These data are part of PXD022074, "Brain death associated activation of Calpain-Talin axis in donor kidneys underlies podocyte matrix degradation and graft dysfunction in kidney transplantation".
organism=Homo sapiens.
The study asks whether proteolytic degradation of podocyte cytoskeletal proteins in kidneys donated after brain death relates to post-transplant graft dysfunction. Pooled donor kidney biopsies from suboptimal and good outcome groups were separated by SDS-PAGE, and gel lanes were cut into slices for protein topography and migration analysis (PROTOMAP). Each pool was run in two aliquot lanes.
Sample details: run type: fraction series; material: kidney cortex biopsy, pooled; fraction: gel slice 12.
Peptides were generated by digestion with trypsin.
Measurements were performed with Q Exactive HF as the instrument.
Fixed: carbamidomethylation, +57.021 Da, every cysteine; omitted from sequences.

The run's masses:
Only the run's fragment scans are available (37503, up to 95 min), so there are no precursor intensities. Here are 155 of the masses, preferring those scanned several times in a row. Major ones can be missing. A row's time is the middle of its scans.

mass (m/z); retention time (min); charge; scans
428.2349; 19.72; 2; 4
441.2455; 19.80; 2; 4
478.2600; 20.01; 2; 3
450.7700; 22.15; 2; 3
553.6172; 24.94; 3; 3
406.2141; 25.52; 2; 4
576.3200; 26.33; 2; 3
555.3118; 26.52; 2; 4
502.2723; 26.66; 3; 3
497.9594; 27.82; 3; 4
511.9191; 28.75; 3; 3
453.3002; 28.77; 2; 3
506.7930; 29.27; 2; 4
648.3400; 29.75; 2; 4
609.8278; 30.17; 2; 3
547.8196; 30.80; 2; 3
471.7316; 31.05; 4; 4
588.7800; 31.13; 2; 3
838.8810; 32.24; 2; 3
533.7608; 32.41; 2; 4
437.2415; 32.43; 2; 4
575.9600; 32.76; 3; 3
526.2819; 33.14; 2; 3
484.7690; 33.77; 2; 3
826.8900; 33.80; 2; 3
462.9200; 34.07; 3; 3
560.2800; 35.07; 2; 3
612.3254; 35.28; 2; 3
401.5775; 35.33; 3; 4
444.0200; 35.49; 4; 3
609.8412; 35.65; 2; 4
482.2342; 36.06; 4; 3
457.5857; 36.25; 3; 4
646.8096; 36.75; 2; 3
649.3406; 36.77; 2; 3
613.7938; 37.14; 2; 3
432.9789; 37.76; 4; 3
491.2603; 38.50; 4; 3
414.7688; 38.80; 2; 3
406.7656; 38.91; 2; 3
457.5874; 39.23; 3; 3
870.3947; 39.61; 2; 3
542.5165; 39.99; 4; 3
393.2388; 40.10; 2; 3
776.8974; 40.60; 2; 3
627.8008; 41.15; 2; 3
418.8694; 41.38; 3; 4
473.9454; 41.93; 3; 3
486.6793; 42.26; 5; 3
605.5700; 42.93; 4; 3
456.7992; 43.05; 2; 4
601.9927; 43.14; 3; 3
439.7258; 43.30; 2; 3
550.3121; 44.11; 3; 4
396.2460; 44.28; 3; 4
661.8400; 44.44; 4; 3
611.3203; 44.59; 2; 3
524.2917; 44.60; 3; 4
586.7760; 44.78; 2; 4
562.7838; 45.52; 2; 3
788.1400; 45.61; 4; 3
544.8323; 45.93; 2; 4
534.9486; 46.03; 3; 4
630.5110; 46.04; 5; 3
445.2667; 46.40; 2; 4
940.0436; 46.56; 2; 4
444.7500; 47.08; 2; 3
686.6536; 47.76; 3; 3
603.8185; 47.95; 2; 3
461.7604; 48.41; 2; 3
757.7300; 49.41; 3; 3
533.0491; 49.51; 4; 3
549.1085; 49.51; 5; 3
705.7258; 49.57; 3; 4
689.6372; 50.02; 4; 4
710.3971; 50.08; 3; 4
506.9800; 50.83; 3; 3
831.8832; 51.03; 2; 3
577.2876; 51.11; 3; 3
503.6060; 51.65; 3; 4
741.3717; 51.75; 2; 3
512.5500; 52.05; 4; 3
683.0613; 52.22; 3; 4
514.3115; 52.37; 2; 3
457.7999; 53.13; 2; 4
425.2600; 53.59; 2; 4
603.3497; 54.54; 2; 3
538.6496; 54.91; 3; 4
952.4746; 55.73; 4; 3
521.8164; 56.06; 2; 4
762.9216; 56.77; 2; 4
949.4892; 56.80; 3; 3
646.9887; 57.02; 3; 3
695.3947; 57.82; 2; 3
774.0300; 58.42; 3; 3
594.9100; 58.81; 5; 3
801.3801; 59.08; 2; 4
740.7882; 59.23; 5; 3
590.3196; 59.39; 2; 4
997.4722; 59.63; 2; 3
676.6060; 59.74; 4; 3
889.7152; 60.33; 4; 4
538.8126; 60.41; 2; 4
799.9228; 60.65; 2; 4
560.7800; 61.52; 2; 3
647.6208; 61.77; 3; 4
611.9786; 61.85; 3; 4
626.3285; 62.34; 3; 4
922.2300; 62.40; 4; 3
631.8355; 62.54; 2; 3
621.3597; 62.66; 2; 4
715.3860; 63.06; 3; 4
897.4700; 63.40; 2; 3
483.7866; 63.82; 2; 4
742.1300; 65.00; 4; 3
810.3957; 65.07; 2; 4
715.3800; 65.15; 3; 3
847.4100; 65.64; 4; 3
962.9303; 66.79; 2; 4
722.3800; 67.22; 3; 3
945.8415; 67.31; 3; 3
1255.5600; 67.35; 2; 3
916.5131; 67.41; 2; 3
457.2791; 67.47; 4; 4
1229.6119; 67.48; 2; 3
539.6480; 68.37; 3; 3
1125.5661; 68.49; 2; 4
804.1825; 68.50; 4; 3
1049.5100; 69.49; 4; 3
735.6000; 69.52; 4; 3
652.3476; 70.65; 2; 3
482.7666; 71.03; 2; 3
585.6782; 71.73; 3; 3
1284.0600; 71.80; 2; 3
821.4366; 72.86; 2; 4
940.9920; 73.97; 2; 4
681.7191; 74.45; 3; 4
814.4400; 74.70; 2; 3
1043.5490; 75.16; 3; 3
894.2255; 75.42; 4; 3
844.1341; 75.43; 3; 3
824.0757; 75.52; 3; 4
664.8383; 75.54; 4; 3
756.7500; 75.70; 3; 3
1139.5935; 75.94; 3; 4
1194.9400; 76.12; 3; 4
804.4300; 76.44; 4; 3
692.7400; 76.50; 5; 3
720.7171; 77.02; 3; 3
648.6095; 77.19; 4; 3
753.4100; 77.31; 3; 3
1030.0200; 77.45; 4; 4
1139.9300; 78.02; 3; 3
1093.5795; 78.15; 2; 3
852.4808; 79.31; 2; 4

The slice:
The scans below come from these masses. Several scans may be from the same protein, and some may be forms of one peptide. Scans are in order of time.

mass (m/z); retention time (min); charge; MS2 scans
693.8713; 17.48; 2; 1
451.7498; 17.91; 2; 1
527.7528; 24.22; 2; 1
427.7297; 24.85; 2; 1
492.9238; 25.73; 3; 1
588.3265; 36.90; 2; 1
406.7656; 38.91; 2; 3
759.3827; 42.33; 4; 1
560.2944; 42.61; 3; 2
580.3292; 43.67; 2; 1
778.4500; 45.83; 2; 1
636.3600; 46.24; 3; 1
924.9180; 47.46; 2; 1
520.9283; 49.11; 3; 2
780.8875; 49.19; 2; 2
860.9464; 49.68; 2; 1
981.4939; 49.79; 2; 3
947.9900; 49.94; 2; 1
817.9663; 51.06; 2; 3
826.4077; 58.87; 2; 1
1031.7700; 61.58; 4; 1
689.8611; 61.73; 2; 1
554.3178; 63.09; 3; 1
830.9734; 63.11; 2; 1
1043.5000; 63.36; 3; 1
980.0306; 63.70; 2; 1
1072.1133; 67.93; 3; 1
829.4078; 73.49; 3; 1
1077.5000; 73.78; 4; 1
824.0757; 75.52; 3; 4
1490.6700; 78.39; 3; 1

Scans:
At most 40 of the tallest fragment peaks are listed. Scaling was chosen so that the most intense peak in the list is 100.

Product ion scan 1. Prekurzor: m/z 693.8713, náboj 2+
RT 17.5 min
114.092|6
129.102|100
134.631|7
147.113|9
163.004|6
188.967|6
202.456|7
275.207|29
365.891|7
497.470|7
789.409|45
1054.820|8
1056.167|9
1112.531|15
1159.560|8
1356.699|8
Proposed peptide: KVNQQPNTSDKK
Probability: 90%
Annotation:
ion	m/z
y1-18	129.102
y7	789.409
y2	275.207
b10	1112.531
y1	147.113
y10	1159.560

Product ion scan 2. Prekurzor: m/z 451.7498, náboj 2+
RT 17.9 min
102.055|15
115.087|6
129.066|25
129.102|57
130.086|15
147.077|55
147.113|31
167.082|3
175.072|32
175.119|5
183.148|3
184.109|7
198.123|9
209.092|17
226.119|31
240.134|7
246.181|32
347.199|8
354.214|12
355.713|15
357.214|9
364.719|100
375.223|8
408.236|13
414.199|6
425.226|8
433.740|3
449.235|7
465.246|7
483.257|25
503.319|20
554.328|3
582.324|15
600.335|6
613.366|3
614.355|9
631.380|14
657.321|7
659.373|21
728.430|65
Proposed peptide: SSPQKEVK
Probability: 99%
Annotation:
ion	m/z
y6^2	364.719
y6	728.430
y1-18	129.102
a2	147.077
b2	175.072
y2	246.181
y1	147.113
PQ internal	226.119
PQKE internal	483.257
y4	503.319
y1-17	130.086
immonium E	102.055
PQKEV internal	582.324
y6-18^2	355.713
y5	631.380
y7^2	408.236
PQK internal	354.214
y3-18	357.214
y5-17	614.355
PQ-28 internal	198.123
y3	375.223
b6	657.321
y5-18	613.366

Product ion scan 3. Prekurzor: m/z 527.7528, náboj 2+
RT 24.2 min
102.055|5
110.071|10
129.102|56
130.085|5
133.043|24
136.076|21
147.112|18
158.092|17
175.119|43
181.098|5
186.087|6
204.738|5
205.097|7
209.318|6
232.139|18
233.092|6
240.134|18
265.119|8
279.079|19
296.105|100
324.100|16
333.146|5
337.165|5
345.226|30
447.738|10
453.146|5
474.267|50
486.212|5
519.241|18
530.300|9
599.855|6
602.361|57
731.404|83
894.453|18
Proposed peptide: CYEKELGR
Probability: 99%
Annotation:
ion	m/z
a2	296.105
y6	731.404
y5	602.361
y4	474.267
y1	175.119
y3	345.226
a1	133.043
immonium Y	136.076
precursor-17^2	519.241
y2	232.139
y1-17	158.092
b2	324.100
y7^2	447.738
b3	453.146
immonium E	102.055

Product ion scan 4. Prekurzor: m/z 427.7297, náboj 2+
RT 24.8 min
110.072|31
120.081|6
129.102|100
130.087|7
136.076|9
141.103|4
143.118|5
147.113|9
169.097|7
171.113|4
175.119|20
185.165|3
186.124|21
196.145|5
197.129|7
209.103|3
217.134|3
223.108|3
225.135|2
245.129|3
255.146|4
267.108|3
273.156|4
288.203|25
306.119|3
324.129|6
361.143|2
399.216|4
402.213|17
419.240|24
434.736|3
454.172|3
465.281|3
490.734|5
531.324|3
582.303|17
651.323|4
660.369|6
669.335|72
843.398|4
Proposed peptide: GKSYPFR
Probability: 99%
Annotation:
ion	m/z
y5	669.335
y3	419.240
b2	186.124
y1	175.119
y3-17	402.213
y4	582.303
immonium Y	136.076
b2-17	169.097
immonium F	120.081
y5-18	651.323
b3-18	255.146
y6^2	399.216
b3	273.156
PF internal	245.129
PF-28 internal	217.134

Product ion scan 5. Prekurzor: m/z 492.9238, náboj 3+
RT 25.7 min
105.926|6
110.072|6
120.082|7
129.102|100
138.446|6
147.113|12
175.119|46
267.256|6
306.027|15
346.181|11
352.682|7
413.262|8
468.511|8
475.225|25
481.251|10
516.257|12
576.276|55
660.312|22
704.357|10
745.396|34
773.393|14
Proposed peptide: RPFDSGLKTEGNR
Probability: 99%
Annotation:
ion	m/z
y5	576.276
y1	175.119
a7	745.396
y4	475.225
b6	660.312
b7	773.393
b4	516.257
y3	346.181
y6	704.357
y9^2	481.251
immonium F	120.082
y6^2	352.682

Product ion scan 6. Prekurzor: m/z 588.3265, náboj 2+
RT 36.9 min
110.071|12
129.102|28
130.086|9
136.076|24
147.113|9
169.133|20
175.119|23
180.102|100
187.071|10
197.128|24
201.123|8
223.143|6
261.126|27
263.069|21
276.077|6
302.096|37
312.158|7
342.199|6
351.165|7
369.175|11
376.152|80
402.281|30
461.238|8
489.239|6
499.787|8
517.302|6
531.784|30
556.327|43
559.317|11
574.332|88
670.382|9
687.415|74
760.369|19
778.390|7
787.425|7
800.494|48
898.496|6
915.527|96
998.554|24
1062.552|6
Proposed peptide: IM(ox)DLLGDRVK
Probability: 99%
Annotation:
ion	m/z
y8	915.527
y5	574.332
b3	376.152
y6	687.415
y7	800.494
y5-18	556.327
y3	402.281
y9^2	531.784
y1-18	129.102
b2	261.126
y9-64	998.554
b2-64	197.128
M(ox)D internal	263.069
y1-17	130.086
y1	147.113
y6-17	670.382
a4	461.238
y9-64^2	499.787
b4	489.239
DLL internal	342.199
y8-17	898.496
y9	1062.552
y4	517.302

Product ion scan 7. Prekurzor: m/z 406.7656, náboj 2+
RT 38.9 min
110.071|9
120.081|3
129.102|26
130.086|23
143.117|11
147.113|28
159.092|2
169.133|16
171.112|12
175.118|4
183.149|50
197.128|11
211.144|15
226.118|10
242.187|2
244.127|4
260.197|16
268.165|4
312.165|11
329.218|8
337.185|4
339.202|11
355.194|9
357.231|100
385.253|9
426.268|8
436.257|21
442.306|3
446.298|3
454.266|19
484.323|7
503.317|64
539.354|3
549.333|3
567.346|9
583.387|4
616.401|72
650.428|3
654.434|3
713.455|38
Proposed peptide: VPLGSVIK
Probability: 99%
Annotation:
ion	m/z
y7^2	357.231
y6	616.401
y5	503.317
PL-28 internal	183.149
y7	713.455
y1	147.113
y1-18	129.102
y1-17	130.086
b5-18	436.257
b5	454.266
a2	169.133
y2	260.197
PL internal	211.144
LG internal	171.112
b2	197.128
LG-28 internal	143.117
GSV-18 internal	226.118
PLGSVI internal	567.346
PLGS internal	355.194
a5	426.268
PLG internal	268.165
GSV internal	244.127
y4	446.298
y2-18	242.187

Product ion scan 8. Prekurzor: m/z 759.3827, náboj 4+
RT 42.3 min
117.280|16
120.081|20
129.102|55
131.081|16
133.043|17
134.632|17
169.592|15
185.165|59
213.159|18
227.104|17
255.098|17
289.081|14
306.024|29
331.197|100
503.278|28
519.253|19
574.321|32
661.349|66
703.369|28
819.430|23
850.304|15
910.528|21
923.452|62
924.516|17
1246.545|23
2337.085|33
Proposed peptide: VLQQKLEAIEDDSVKETDSSSASAATPSK
Probability: 90%
Annotation:
ion	m/z
y3	331.197
y7	661.349
a2	185.165
y1-18	129.102
y6	574.321
y5	503.278
y9	819.430
b8	910.528
b2	213.159

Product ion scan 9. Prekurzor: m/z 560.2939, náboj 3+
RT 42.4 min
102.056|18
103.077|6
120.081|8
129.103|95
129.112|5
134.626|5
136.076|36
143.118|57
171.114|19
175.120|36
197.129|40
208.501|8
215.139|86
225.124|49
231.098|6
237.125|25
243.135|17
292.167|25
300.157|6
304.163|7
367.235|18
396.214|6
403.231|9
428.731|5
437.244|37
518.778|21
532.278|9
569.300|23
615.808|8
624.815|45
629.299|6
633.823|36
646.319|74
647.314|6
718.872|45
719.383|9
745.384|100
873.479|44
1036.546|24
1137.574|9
Proposed peptide: ELGLETYKVNEVER
Probability: 99%
Annotation:
ion	m/z
y6	745.384
a2	215.139
y5	646.319
LG-28 internal	143.118
b2-18	225.124
y12^2	718.872
y10-18^2	624.815
y7	873.479
y7^2	437.244
y1	175.120
immonium Y	136.076
y10^2	633.823
YK internal	292.167
y8	1036.546
y9^2	569.300
y8^2	518.778
LG internal	171.114
a1	102.056
b2	243.135
y3	403.231
y4	532.278
y2	304.163
ET internal	231.098
b3	300.157
y7-17^2	428.731

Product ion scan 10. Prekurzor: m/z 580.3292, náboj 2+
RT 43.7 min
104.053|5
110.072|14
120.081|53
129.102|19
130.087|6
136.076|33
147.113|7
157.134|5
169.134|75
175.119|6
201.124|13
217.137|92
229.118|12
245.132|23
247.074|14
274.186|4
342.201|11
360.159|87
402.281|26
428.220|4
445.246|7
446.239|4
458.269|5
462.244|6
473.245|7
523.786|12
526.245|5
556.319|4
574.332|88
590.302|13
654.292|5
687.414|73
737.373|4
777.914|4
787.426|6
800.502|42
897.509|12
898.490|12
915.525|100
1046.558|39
Against scan 6, the neutral mass is about 15.99 Da lighter. Recurring here: scan 6's y1, y3, y5, y6, y7 and y8. Shifted by that mass, divided by the ion's charge: scan 6's b2 to 245.132, b3 to 360.159, b4 to 473.245, y9 to 1046.558, y9^2 to 523.786.
Proposed peptide: IMDLLGDRVK
Probability: 99%
Annotation:
ion	m/z
y8	915.525
a2	217.137
y5	574.332
b3	360.159
y6	687.414
y7	800.502
y9	1046.558
y3	402.281
b2	245.132
y1-18	129.102
MD internal	247.074
DL-28 internal	201.124
DL internal	229.118
y8-18	897.509
y8-17	898.490
y9^2	523.786
DLL internal	342.201
a4	445.246
y1	147.113
b4	473.245
y1-17	130.087
y8^2	458.269
immonium M	104.053
y5-18	556.319

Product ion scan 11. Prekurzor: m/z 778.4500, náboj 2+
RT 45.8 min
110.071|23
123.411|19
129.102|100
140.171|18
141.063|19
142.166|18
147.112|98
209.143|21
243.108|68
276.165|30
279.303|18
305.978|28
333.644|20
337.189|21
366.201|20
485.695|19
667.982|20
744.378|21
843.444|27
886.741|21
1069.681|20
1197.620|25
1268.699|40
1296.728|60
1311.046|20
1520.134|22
Proposed peptide: NQMITRVPLGSVIK
Probability: 99%
Annotation:
ion	m/z
y1-18	129.102
y1	147.112
b2	243.108
b12	1296.728
b7	843.444
b11	1197.620
b6	744.378
y10	1069.681

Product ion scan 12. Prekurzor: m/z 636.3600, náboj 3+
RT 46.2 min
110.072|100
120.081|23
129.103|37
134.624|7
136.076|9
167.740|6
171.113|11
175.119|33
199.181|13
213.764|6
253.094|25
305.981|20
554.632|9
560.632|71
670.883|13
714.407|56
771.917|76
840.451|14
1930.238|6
Proposed peptide: LLHDSGLNVVVLEARDR with an M+1 precursor
Probability: 90%
Annotation:
ion	m/z
immonium H	110.072
y14^2	771.917
y15^3	560.632
y13^2	714.407
y1	175.119
HD internal	253.094
y15^2	840.451
y12^2	670.883
a2	199.181
GL internal	171.113

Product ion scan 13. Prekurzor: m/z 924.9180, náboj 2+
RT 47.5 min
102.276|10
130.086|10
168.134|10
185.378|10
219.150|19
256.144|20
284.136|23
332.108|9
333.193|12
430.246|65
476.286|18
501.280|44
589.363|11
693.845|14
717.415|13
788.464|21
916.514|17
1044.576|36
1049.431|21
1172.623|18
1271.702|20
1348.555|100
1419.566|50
Proposed peptide: TMDDMGREIPSDAPWK
Probability: 90%
Annotation:
ion	m/z
b12	1348.555
y3	430.246
b13	1419.566
y4	501.280
b9	1049.431
y12^2	693.845
y2	333.193
y1-17	130.086
Likely co-fragmented peptide: VFSDEVQQQAQLSTIR/2 at m/z 924.98, with y4 476.286, y5 589.363, y7 788.464, y9 1044.576, y11 1271.702

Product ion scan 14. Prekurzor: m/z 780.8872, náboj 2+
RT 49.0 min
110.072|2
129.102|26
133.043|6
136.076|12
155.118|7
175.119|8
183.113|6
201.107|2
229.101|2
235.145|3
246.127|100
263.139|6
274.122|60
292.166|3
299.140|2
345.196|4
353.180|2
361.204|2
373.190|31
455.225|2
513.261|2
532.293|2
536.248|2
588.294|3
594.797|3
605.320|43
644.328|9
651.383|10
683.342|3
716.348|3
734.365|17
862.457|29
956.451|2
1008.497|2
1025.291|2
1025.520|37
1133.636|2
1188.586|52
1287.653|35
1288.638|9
Proposed peptide: CIVYYKEPFWR
Probability: 99%
Annotation:
ion	m/z
a2	246.127
b2	274.122
y8	1188.586
y4	605.320
y7	1025.520
y9	1287.653
b3	373.190
y6	862.457
y5	734.365
immonium Y	136.076
y9^2	644.328
y1	175.119
a1	133.043
VY internal	263.139
a3	345.196
VY-28 internal	235.145
YK internal	292.166
y8^2	594.797
y4-17	588.294
y5-18	716.348
y7-17	1008.497
y7^2	513.261
b7	956.451
b4	536.248

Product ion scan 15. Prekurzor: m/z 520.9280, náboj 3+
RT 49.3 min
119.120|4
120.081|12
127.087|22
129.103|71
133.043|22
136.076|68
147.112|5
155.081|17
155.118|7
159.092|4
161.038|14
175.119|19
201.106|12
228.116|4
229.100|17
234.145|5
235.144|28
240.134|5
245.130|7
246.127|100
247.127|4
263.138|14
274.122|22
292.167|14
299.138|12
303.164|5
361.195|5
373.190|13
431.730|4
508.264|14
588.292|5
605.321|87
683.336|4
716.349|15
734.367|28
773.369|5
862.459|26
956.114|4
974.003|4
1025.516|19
The same neutral mass as scan 14, in a different charge state and at about the same time. Recurring here: scan 14's b2, b3, y1, y4, y5, y6 and y7.
Proposed peptide: CIVYYKEPFWR
Probability: 99%
Annotation:
ion	m/z
a2	246.127
y4	605.321
immonium Y	136.076
y5	734.367
VY-28 internal	235.144
y6	862.459
a1	133.043
b2	274.122
y1	175.119
y7	1025.516
y5-18	716.349
VY internal	263.138
YK internal	292.167
y3	508.264
b3	373.190
immonium F	120.081
PF internal	245.130
y4-17	588.292
y2	361.195
y4^2	303.164
immonium W	159.092
y6^2	431.730

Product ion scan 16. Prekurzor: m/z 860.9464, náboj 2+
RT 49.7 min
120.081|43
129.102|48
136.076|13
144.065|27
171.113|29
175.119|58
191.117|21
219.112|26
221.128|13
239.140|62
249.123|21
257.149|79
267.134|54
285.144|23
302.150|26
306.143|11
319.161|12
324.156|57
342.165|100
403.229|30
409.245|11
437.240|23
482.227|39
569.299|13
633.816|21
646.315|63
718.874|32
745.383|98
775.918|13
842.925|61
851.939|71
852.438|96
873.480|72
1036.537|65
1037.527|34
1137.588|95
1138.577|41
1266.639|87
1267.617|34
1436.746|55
Compared with scan 9, the neutral mass is about 42.02 Da heavier. Recurring here: that scan's y5, y6, y7, y7^2, y8, y9^2, y10^2 and y12^2.
Proposed peptide: (ac)-ELGLETYKVNEVER
Probability: 50%
Next best: something unlisted (confidence 50%)
Annotation:
ion	m/z
b3	342.165
y6	745.383
precursor-17^2	852.438
y9	1137.588
y10	1266.639
a2	257.149
y7	873.480
precursor-18^2	851.939
y8	1036.537
y5	646.315
y1	175.119
b3-18	324.156
y12	1436.746
b2-18	267.134
y12^2	718.874
y3	403.229
LG internal	171.113
a1	144.065
y7^2	437.240
b2	285.144
y10^2	633.816
immonium Y	136.076
y9^2	569.299

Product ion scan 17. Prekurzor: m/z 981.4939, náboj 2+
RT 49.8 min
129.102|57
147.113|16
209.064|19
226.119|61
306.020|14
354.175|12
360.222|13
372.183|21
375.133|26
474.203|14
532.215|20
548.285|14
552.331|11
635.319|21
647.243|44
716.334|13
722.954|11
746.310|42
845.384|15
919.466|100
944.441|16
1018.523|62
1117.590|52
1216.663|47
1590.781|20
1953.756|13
Proposed peptide: (ac)-SNKCDVVVVGGGISGMAAAK
Probability: 99%
Annotation:
ion	m/z
y11	919.466
y12	1018.523
y1-18	129.102
y13	1117.590
y14	1216.663
b5	647.243
b6	746.310
CDV internal	375.133
b3	372.183
y7	635.319
b4	532.215
y17	1590.781
y1	147.113
b8	944.441
b7	845.384
y6	548.285
y4	360.222
b3-18	354.175

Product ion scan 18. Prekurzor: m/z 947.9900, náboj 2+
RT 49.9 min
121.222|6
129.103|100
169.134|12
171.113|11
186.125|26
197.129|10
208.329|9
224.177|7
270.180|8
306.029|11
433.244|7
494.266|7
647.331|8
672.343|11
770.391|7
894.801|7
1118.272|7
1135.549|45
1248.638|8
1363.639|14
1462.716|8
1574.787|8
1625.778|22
Proposed peptide: (ac)-VKYVDLGGSYVGPTQNR
Probability: 35%
Next best: something unlisted (confidence 65%)
Annotation:
ion	m/z
y11	1135.549
y15	1625.778
y13	1363.639
y6	672.343
b2	270.180
y12	1248.638
b5	647.331
y14	1462.716
b3	433.244

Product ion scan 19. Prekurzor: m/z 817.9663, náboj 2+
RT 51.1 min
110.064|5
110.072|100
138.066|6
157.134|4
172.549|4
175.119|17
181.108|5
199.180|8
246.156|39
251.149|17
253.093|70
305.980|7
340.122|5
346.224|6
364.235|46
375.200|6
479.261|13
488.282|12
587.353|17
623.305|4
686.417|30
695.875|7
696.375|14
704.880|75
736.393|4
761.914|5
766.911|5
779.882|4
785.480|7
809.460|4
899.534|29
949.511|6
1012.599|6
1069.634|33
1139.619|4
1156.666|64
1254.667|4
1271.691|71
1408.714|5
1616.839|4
Proposed peptide: LLHDSGLNVVVLEAR
Probability: 99%
Annotation:
ion	m/z
immonium H	110.072
y13^2	704.880
y12	1271.691
HD internal	253.093
y11	1156.666
b3	364.235
y2	246.156
y10	1069.634
y6	686.417
y8	899.534
y5	587.353
y1	175.119
LH internal	251.149
y13-17^2	696.375
b4	479.261
y4	488.282
a2	199.180
y13-18^2	695.875
y7	785.480
b3-18	346.224
y9	1012.599
b9	949.511
y3	375.200
HDS internal	340.122
b6	623.305
precursor-17^2	809.460
b7	736.393
y12-17	1254.667

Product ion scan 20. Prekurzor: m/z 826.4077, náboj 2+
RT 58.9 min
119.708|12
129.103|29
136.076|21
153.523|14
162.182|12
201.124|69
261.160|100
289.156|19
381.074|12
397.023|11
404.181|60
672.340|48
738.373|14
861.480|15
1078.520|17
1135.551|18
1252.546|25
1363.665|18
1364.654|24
Proposed peptide: (+26)-YVDLGGSYVGPTQNR
Probability: 40%
Next best: something unlisted (confidence 60%)
Annotation:
ion	m/z
a2	261.160
b3	404.181
y6	672.340
immonium Y	136.076
b2	289.156
y11	1135.551
b13	1363.665
y10	1078.520

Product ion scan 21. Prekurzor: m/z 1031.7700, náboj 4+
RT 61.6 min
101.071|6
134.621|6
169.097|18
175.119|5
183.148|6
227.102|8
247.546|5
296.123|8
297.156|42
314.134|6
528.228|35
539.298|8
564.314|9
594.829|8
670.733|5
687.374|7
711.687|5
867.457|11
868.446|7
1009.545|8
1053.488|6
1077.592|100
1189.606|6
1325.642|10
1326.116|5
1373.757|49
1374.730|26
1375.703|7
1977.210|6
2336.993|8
Proposed peptide: EILHAM(ox)GKIPEDEIWQSEPESVDVPAQPITTTFLER with an M+2 precursor
Probability: 50%
Next best: something unlisted (confidence 50%)
Annotation:
ion	m/z
y9	1077.592
PAQ internal	297.156
PESVD internal	528.228
PA internal	169.097
y7	867.457
b5	564.314
SEP-18 internal	296.123
y9^2	539.298
PE internal	227.102
b9	1009.545
y12^2	687.374
SEP internal	314.134
immonium Q	101.071
b18-17^2	1053.488
y1	175.119

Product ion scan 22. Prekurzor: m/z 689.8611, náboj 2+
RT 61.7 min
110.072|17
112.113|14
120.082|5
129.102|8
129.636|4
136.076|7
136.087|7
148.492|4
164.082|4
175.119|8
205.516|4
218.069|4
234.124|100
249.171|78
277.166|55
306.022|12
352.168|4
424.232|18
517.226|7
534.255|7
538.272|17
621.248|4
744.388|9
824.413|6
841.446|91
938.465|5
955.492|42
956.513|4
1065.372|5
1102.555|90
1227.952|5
Proposed peptide: (+26)-IHFNPPLPMMR
Probability: 90%
Annotation:
ion	m/z
y7	841.446
y9	1102.555
a2	249.171
b2	277.166
y8	955.492
b3	424.232
immonium H	110.072
b4	538.272
a1	112.113
y6	744.388
y1	175.119
y4	534.255
y4-17	517.226
y7-17	824.413
immonium F	120.082
y8-17	938.465

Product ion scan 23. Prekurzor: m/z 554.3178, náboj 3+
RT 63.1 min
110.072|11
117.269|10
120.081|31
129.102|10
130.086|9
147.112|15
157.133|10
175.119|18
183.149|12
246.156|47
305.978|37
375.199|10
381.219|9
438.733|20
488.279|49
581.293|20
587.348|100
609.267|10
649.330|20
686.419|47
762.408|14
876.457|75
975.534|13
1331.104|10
Relative to scan 19, the neutral mass is about 26.01 Da heavier. Shared peaks include that scan's y1, y2, y3, y4, y5 and y6. Moved by the same mass: scan 19's b6 to 649.330, b7 to 762.408, b9 to 975.534.
Proposed peptide: (+26)-LLHDSGLNVVVLEAR
Probability: 75%
Next best: something unlisted (confidence 25%)
Annotation:
ion	m/z
y5	587.348
b8	876.457
y4	488.279
y6	686.419
y2	246.156
b8^2	438.733
b6	649.330
y1	175.119
b7	762.408
b9	975.534
immonium H	110.072
y3	375.199

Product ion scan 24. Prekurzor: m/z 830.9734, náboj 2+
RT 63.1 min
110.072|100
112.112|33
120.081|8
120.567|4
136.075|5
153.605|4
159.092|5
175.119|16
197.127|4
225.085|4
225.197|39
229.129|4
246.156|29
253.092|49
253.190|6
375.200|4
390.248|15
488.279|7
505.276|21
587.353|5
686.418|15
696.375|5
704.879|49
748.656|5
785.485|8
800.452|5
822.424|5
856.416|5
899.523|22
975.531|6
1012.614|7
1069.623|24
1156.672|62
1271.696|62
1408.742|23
Relative to scan 19, the neutral mass is about 26.01 Da heavier. Shared peaks include that scan's y6, y7, y8, y9, y10, y11, y12 and y13^2. Moved by the same mass: scan 19's b3 to 390.248, b4 to 505.276, b9 to 975.531.
Proposed peptide: (+26)-LLHDSGLNVVVLEAR
Probability: 90%
Annotation:
ion	m/z
immonium H	110.072
y12	1271.696
y11	1156.672
HD internal	253.092
y13^2	704.879
a2	225.197
a1	112.112
y2	246.156
y10	1069.623
y13	1408.742
y8	899.523
b4	505.276
y1	175.119
b3	390.248
y6	686.418
y7	785.485
y4	488.279
y9	1012.614
b2	253.190
b9	975.531
y13-17^2	696.375
y5	587.353
y3	375.200
y2-17	229.129

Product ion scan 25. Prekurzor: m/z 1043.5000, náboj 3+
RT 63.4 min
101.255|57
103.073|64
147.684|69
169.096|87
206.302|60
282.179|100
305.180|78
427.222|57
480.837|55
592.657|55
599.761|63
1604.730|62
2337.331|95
Proposed peptide: APLAEEWDNMTM(ox)KELLDKLCWTESAK with an M+3 precursor
Probability: 25%
Next best: APLAEEWDNM(ox)TMKELLDKLCWTESAK with an M+3 precursor (confidence 20%); APLAEEWDNMTMKELLDKLCW(ox)TESAK with an M+3 precursor (confidence 5%); APLAEEW(ox)DNMTMKELLDKLCWTESAK with an M+3 precursor (confidence 5%); something unlisted (confidence 45%)
The site of the modification is ambiguous.
Annotation, taking the likeliest candidate:
ion	m/z
b3	282.179
b2	169.096
y3	305.180

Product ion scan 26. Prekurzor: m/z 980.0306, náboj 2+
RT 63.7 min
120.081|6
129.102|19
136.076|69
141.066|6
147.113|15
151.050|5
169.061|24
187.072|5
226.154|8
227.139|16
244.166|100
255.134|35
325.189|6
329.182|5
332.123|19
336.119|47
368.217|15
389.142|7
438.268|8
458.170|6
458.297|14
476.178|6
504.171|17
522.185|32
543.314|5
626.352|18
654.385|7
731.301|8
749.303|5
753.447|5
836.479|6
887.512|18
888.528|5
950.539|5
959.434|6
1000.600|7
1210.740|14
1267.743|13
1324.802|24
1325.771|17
Proposed peptide: (ac)-GSYGDLGGPIITTQVTIPK
Probability: 70%
Next best: something unlisted (confidence 30%)
Annotation:
ion	m/z
y2	244.166
immonium Y	136.076
YGD internal	336.119
b5	522.185
b2-18	169.061
y13	1324.802
y1-18	129.102
b3-18	332.123
y8	887.512
b5-18	504.171
y2-17	227.139
y1	147.113
y4	458.297
y11	1210.740
y12	1267.743
b8-18	731.301
y2-18	226.154
b4-18	389.142
y9	1000.600
y13-17^2	654.385
b10	959.434
LGGP internal	325.189
b8	749.303
b2	187.072
TQV internal	329.182

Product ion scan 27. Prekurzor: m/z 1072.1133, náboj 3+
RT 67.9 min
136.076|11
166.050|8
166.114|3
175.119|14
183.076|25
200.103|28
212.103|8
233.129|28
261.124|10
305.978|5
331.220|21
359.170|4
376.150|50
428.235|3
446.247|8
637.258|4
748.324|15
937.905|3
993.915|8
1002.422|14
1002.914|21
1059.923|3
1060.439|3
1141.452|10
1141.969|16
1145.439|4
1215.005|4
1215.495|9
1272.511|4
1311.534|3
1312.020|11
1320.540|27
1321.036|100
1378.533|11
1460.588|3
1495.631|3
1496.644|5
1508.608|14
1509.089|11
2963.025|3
Proposed peptide: AQPYDPNFYDETYDYGGFTMMFDDRR
Probability: 90%
Annotation:
ion	m/z
PYD internal	376.150
b2	200.103
y21^2	1320.540
b2-17	183.076
y2	331.220
y12^2	748.324
y1	175.119
y16^2	1002.422
immonium Y	136.076
y21-17^2	1312.020
y18^2	1141.452
y3	446.247
y16-17^2	993.915
y12 isotope	1496.644
PNFYD internal	637.258
PNF internal	359.170
y19^2	1215.005
y17^2	1059.923
y21-18^2	1311.534
y2^2	166.114
y3-18	428.235
y12	1495.631
y15^2	937.905

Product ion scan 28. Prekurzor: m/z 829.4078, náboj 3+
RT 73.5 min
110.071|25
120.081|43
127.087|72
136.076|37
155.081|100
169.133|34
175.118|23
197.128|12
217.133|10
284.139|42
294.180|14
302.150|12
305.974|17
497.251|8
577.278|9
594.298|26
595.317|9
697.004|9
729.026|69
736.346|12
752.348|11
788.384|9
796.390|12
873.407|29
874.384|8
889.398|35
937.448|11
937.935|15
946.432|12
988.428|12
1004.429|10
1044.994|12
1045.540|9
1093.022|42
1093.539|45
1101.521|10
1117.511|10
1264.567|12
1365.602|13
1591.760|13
Proposed peptide: GPFPPVWNPITYLDHNNFW(ox)R
Probability: 45%
Next best: GPFPPVW(ox)NPITYLDHNNFWR (confidence 15%); GPFPPVWNP(ox)ITYLDHNNFWR (confidence 10%); something unlisted (confidence 30%)
The site of the modification is ambiguous.
Annotation, taking the likeliest candidate:
ion	m/z
b2	155.081
a2	127.087
y17^3	729.026
immonium F	120.081
b3-18	284.139
y17^2	1093.022
immonium Y	136.076
y6	889.398
PV-28 internal	169.133
PPVWN internal	594.298
immonium H	110.071
y1	175.118
y14-17^2	937.935
PPV internal	294.180
y12	1591.760
y14^2	946.432
y12^2	796.390
PV internal	197.128
b3	302.150
y5	752.348
y14-18^2	937.448
y7	1004.429
y8	1117.511
b6	595.317
PVWN internal	497.251

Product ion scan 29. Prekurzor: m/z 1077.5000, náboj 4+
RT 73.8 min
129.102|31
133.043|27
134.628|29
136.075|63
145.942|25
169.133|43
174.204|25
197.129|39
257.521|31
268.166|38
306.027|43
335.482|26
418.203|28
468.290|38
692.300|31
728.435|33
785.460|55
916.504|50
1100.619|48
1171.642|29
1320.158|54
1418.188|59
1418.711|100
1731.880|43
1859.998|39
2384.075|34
Proposed peptide: DYCGTM(ox)IIDGEEAPVAYTLDDTKPEGNYAAIMGFILAHK with an M+1 precursor
Probability: 55%
Next best: something unlisted (confidence 45%)
Annotation:
ion	m/z
immonium Y	136.075
y7	785.460
y24^2	1320.158
y8	916.504
y10	1100.619
y16	1731.880
y17	1859.998
APV internal	268.166
y4	468.290
y6	728.435
y1-18	129.102
y11	1171.642
immonium C(cam)	133.043

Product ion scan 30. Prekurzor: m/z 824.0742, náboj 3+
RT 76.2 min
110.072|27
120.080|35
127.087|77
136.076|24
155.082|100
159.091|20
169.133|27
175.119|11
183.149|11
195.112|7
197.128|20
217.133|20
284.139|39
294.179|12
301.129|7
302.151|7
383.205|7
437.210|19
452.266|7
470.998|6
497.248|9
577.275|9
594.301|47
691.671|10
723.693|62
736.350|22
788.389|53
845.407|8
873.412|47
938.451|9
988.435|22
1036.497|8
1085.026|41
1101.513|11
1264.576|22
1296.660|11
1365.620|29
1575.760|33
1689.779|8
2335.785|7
Proposed peptide: GPFPPVWNPITYLDHNNFWR
Probability: 99%
Annotation:
ion	m/z
b2	155.082
a2	127.087
y17^3	723.693
y12^2	788.389
PPVWN internal	594.301
y6	873.412
y17^2	1085.026
b3-18	284.139
immonium F	120.080
y12	1575.760
y10	1365.620
PV-28 internal	169.133
immonium H	110.072
immonium Y	136.076
y7	988.435
y5	736.350
y9	1264.576
immonium W	159.091
PV internal	197.128
y6^2	437.210
PPV internal	294.179
y8	1101.513
y1	175.119
PVWN internal	497.248
y14^2	938.451
y13^2	845.407
y16^2	1036.497
WN internal	301.129
b3	302.151
PP internal	195.112
PVW internal	383.205

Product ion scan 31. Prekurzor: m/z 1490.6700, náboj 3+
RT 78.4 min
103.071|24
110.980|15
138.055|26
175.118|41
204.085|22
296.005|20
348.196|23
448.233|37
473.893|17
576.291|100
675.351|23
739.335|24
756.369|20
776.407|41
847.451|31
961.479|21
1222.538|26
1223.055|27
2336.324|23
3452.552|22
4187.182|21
Proposed peptide: TVFVEDMTEEQLASAMELPCGLTN(deam)LGNTCYMNATVQCIR with an M+2 precursor
Probability: 35%
Next best: TVFVEDMTEEQLASAMELPCGLTNLGN(deam)TCYMNATVQCIR with an M+2 precursor (confidence 20%); something unlisted (confidence 45%)
Annotation, taking the likeliest candidate:
ion	m/z
b5	576.291
y6	776.407
y1	175.118
y3	448.233
y7	847.451
y21^2	1222.538
y5	675.351
b3	348.196
y8	961.479

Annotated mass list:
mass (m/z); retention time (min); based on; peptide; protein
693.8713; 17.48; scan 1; KVNQQPNTSDKK; USP14
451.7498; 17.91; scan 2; SSPQKEVK; USP14
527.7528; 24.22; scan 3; CYEKELGR; IFIT3
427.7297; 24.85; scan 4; GKSYPFR; MAOB
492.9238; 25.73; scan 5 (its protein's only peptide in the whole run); RPFDSGLKTEGNR; P4HA2 (rests on one peptide)
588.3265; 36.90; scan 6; IM(ox)DLLGDRVK; MAOB
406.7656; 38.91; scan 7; VPLGSVIK; MAOB
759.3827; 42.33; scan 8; VLQQKLEAIEDDSVKETDSSSASAATPSK; USP14
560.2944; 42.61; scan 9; ELGLETYKVNEVER; MAOB
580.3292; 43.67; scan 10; IMDLLGDRVK; MAOB
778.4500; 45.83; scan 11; NQMITRVPLGSVIK; MAOB
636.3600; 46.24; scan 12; LLHDSGLNVVVLEARDR with an M+1 precursor; MAOB
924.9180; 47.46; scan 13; TMDDMGREIPSDAPWK; MAOB
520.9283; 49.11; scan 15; CIVYYKEPFWR; MAOB
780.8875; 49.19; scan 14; CIVYYKEPFWR; MAOB
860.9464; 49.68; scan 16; (ac)-ELGLETYKVNEVER (uncertain); MAOB, if the peptide is right
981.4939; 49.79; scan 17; (ac)-SNKCDVVVVGGGISGMAAAK; MAOB
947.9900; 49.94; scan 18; (ac)-VKYVDLGGSYVGPTQNR (only a guess); MAOB, if the peptide is right
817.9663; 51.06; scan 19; LLHDSGLNVVVLEAR; MAOB
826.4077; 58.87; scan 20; (+26)-YVDLGGSYVGPTQNR (only a guess); MAOB, if the peptide is right
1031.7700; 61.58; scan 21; EILHAM(ox)GKIPEDEIWQSEPESVDVPAQPITTTFLER with an M+2 precursor (uncertain); MAOB, if the peptide is right
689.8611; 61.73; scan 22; (+26)-IHFNPPLPMMR; MAOB
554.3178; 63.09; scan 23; (+26)-LLHDSGLNVVVLEAR (uncertain); MAOB, if the peptide is right
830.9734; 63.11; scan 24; (+26)-LLHDSGLNVVVLEAR; MAOB
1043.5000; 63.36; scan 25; APLAEEWDNMTM(ox)KELLDKLCWTESAK with an M+3 precursor (only a guess); MAOB, if the peptide is right
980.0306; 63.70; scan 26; (ac)-GSYGDLGGPIITTQVTIPK (uncertain); HNRNPK, if the peptide is right
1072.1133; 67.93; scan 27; AQPYDPNFYDETYDYGGFTMMFDDRR; HNRNPK
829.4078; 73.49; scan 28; GPFPPVWNPITYLDHNNFW(ox)R (only a guess); MAOB, if the peptide is right
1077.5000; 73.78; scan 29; DYCGTM(ox)IIDGEEAPVAYTLDDTKPEGNYAAIMGFILAHK with an M+1 precursor (uncertain); MAOB, if the peptide is right
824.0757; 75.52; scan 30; GPFPPVWNPITYLDHNNFWR; MAOB
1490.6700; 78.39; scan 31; TVFVEDMTEEQLASAMELPCGLTN(deam)LGNTCYMNATVQCIR with an M+2 precursor (only a guess); USP14, if the peptide is right

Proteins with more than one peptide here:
- Scans 1, 2 and 8: 3 peptides of Ubiquitin carboxyl-terminal hydrolase 14 (USP14, P54578). These scans cover residues 210-238 and 381-400 of its 494 residues. Scan 31 may belong here too.
- Scans 4, 6, 7, 9, 10, 11, 12, 13, 14, 15, 17, 19, 22, 24 and 30: 12 peptides of Amine oxidase [flavin-containing] B (MAOB, P27338). These scans cover residues 2-38, 74-87, 94-136, 221-230 and 272-307 of its 520 residues. Scans 16, 18, 20, 21, 23, 25, 28 and 29 may belong here too.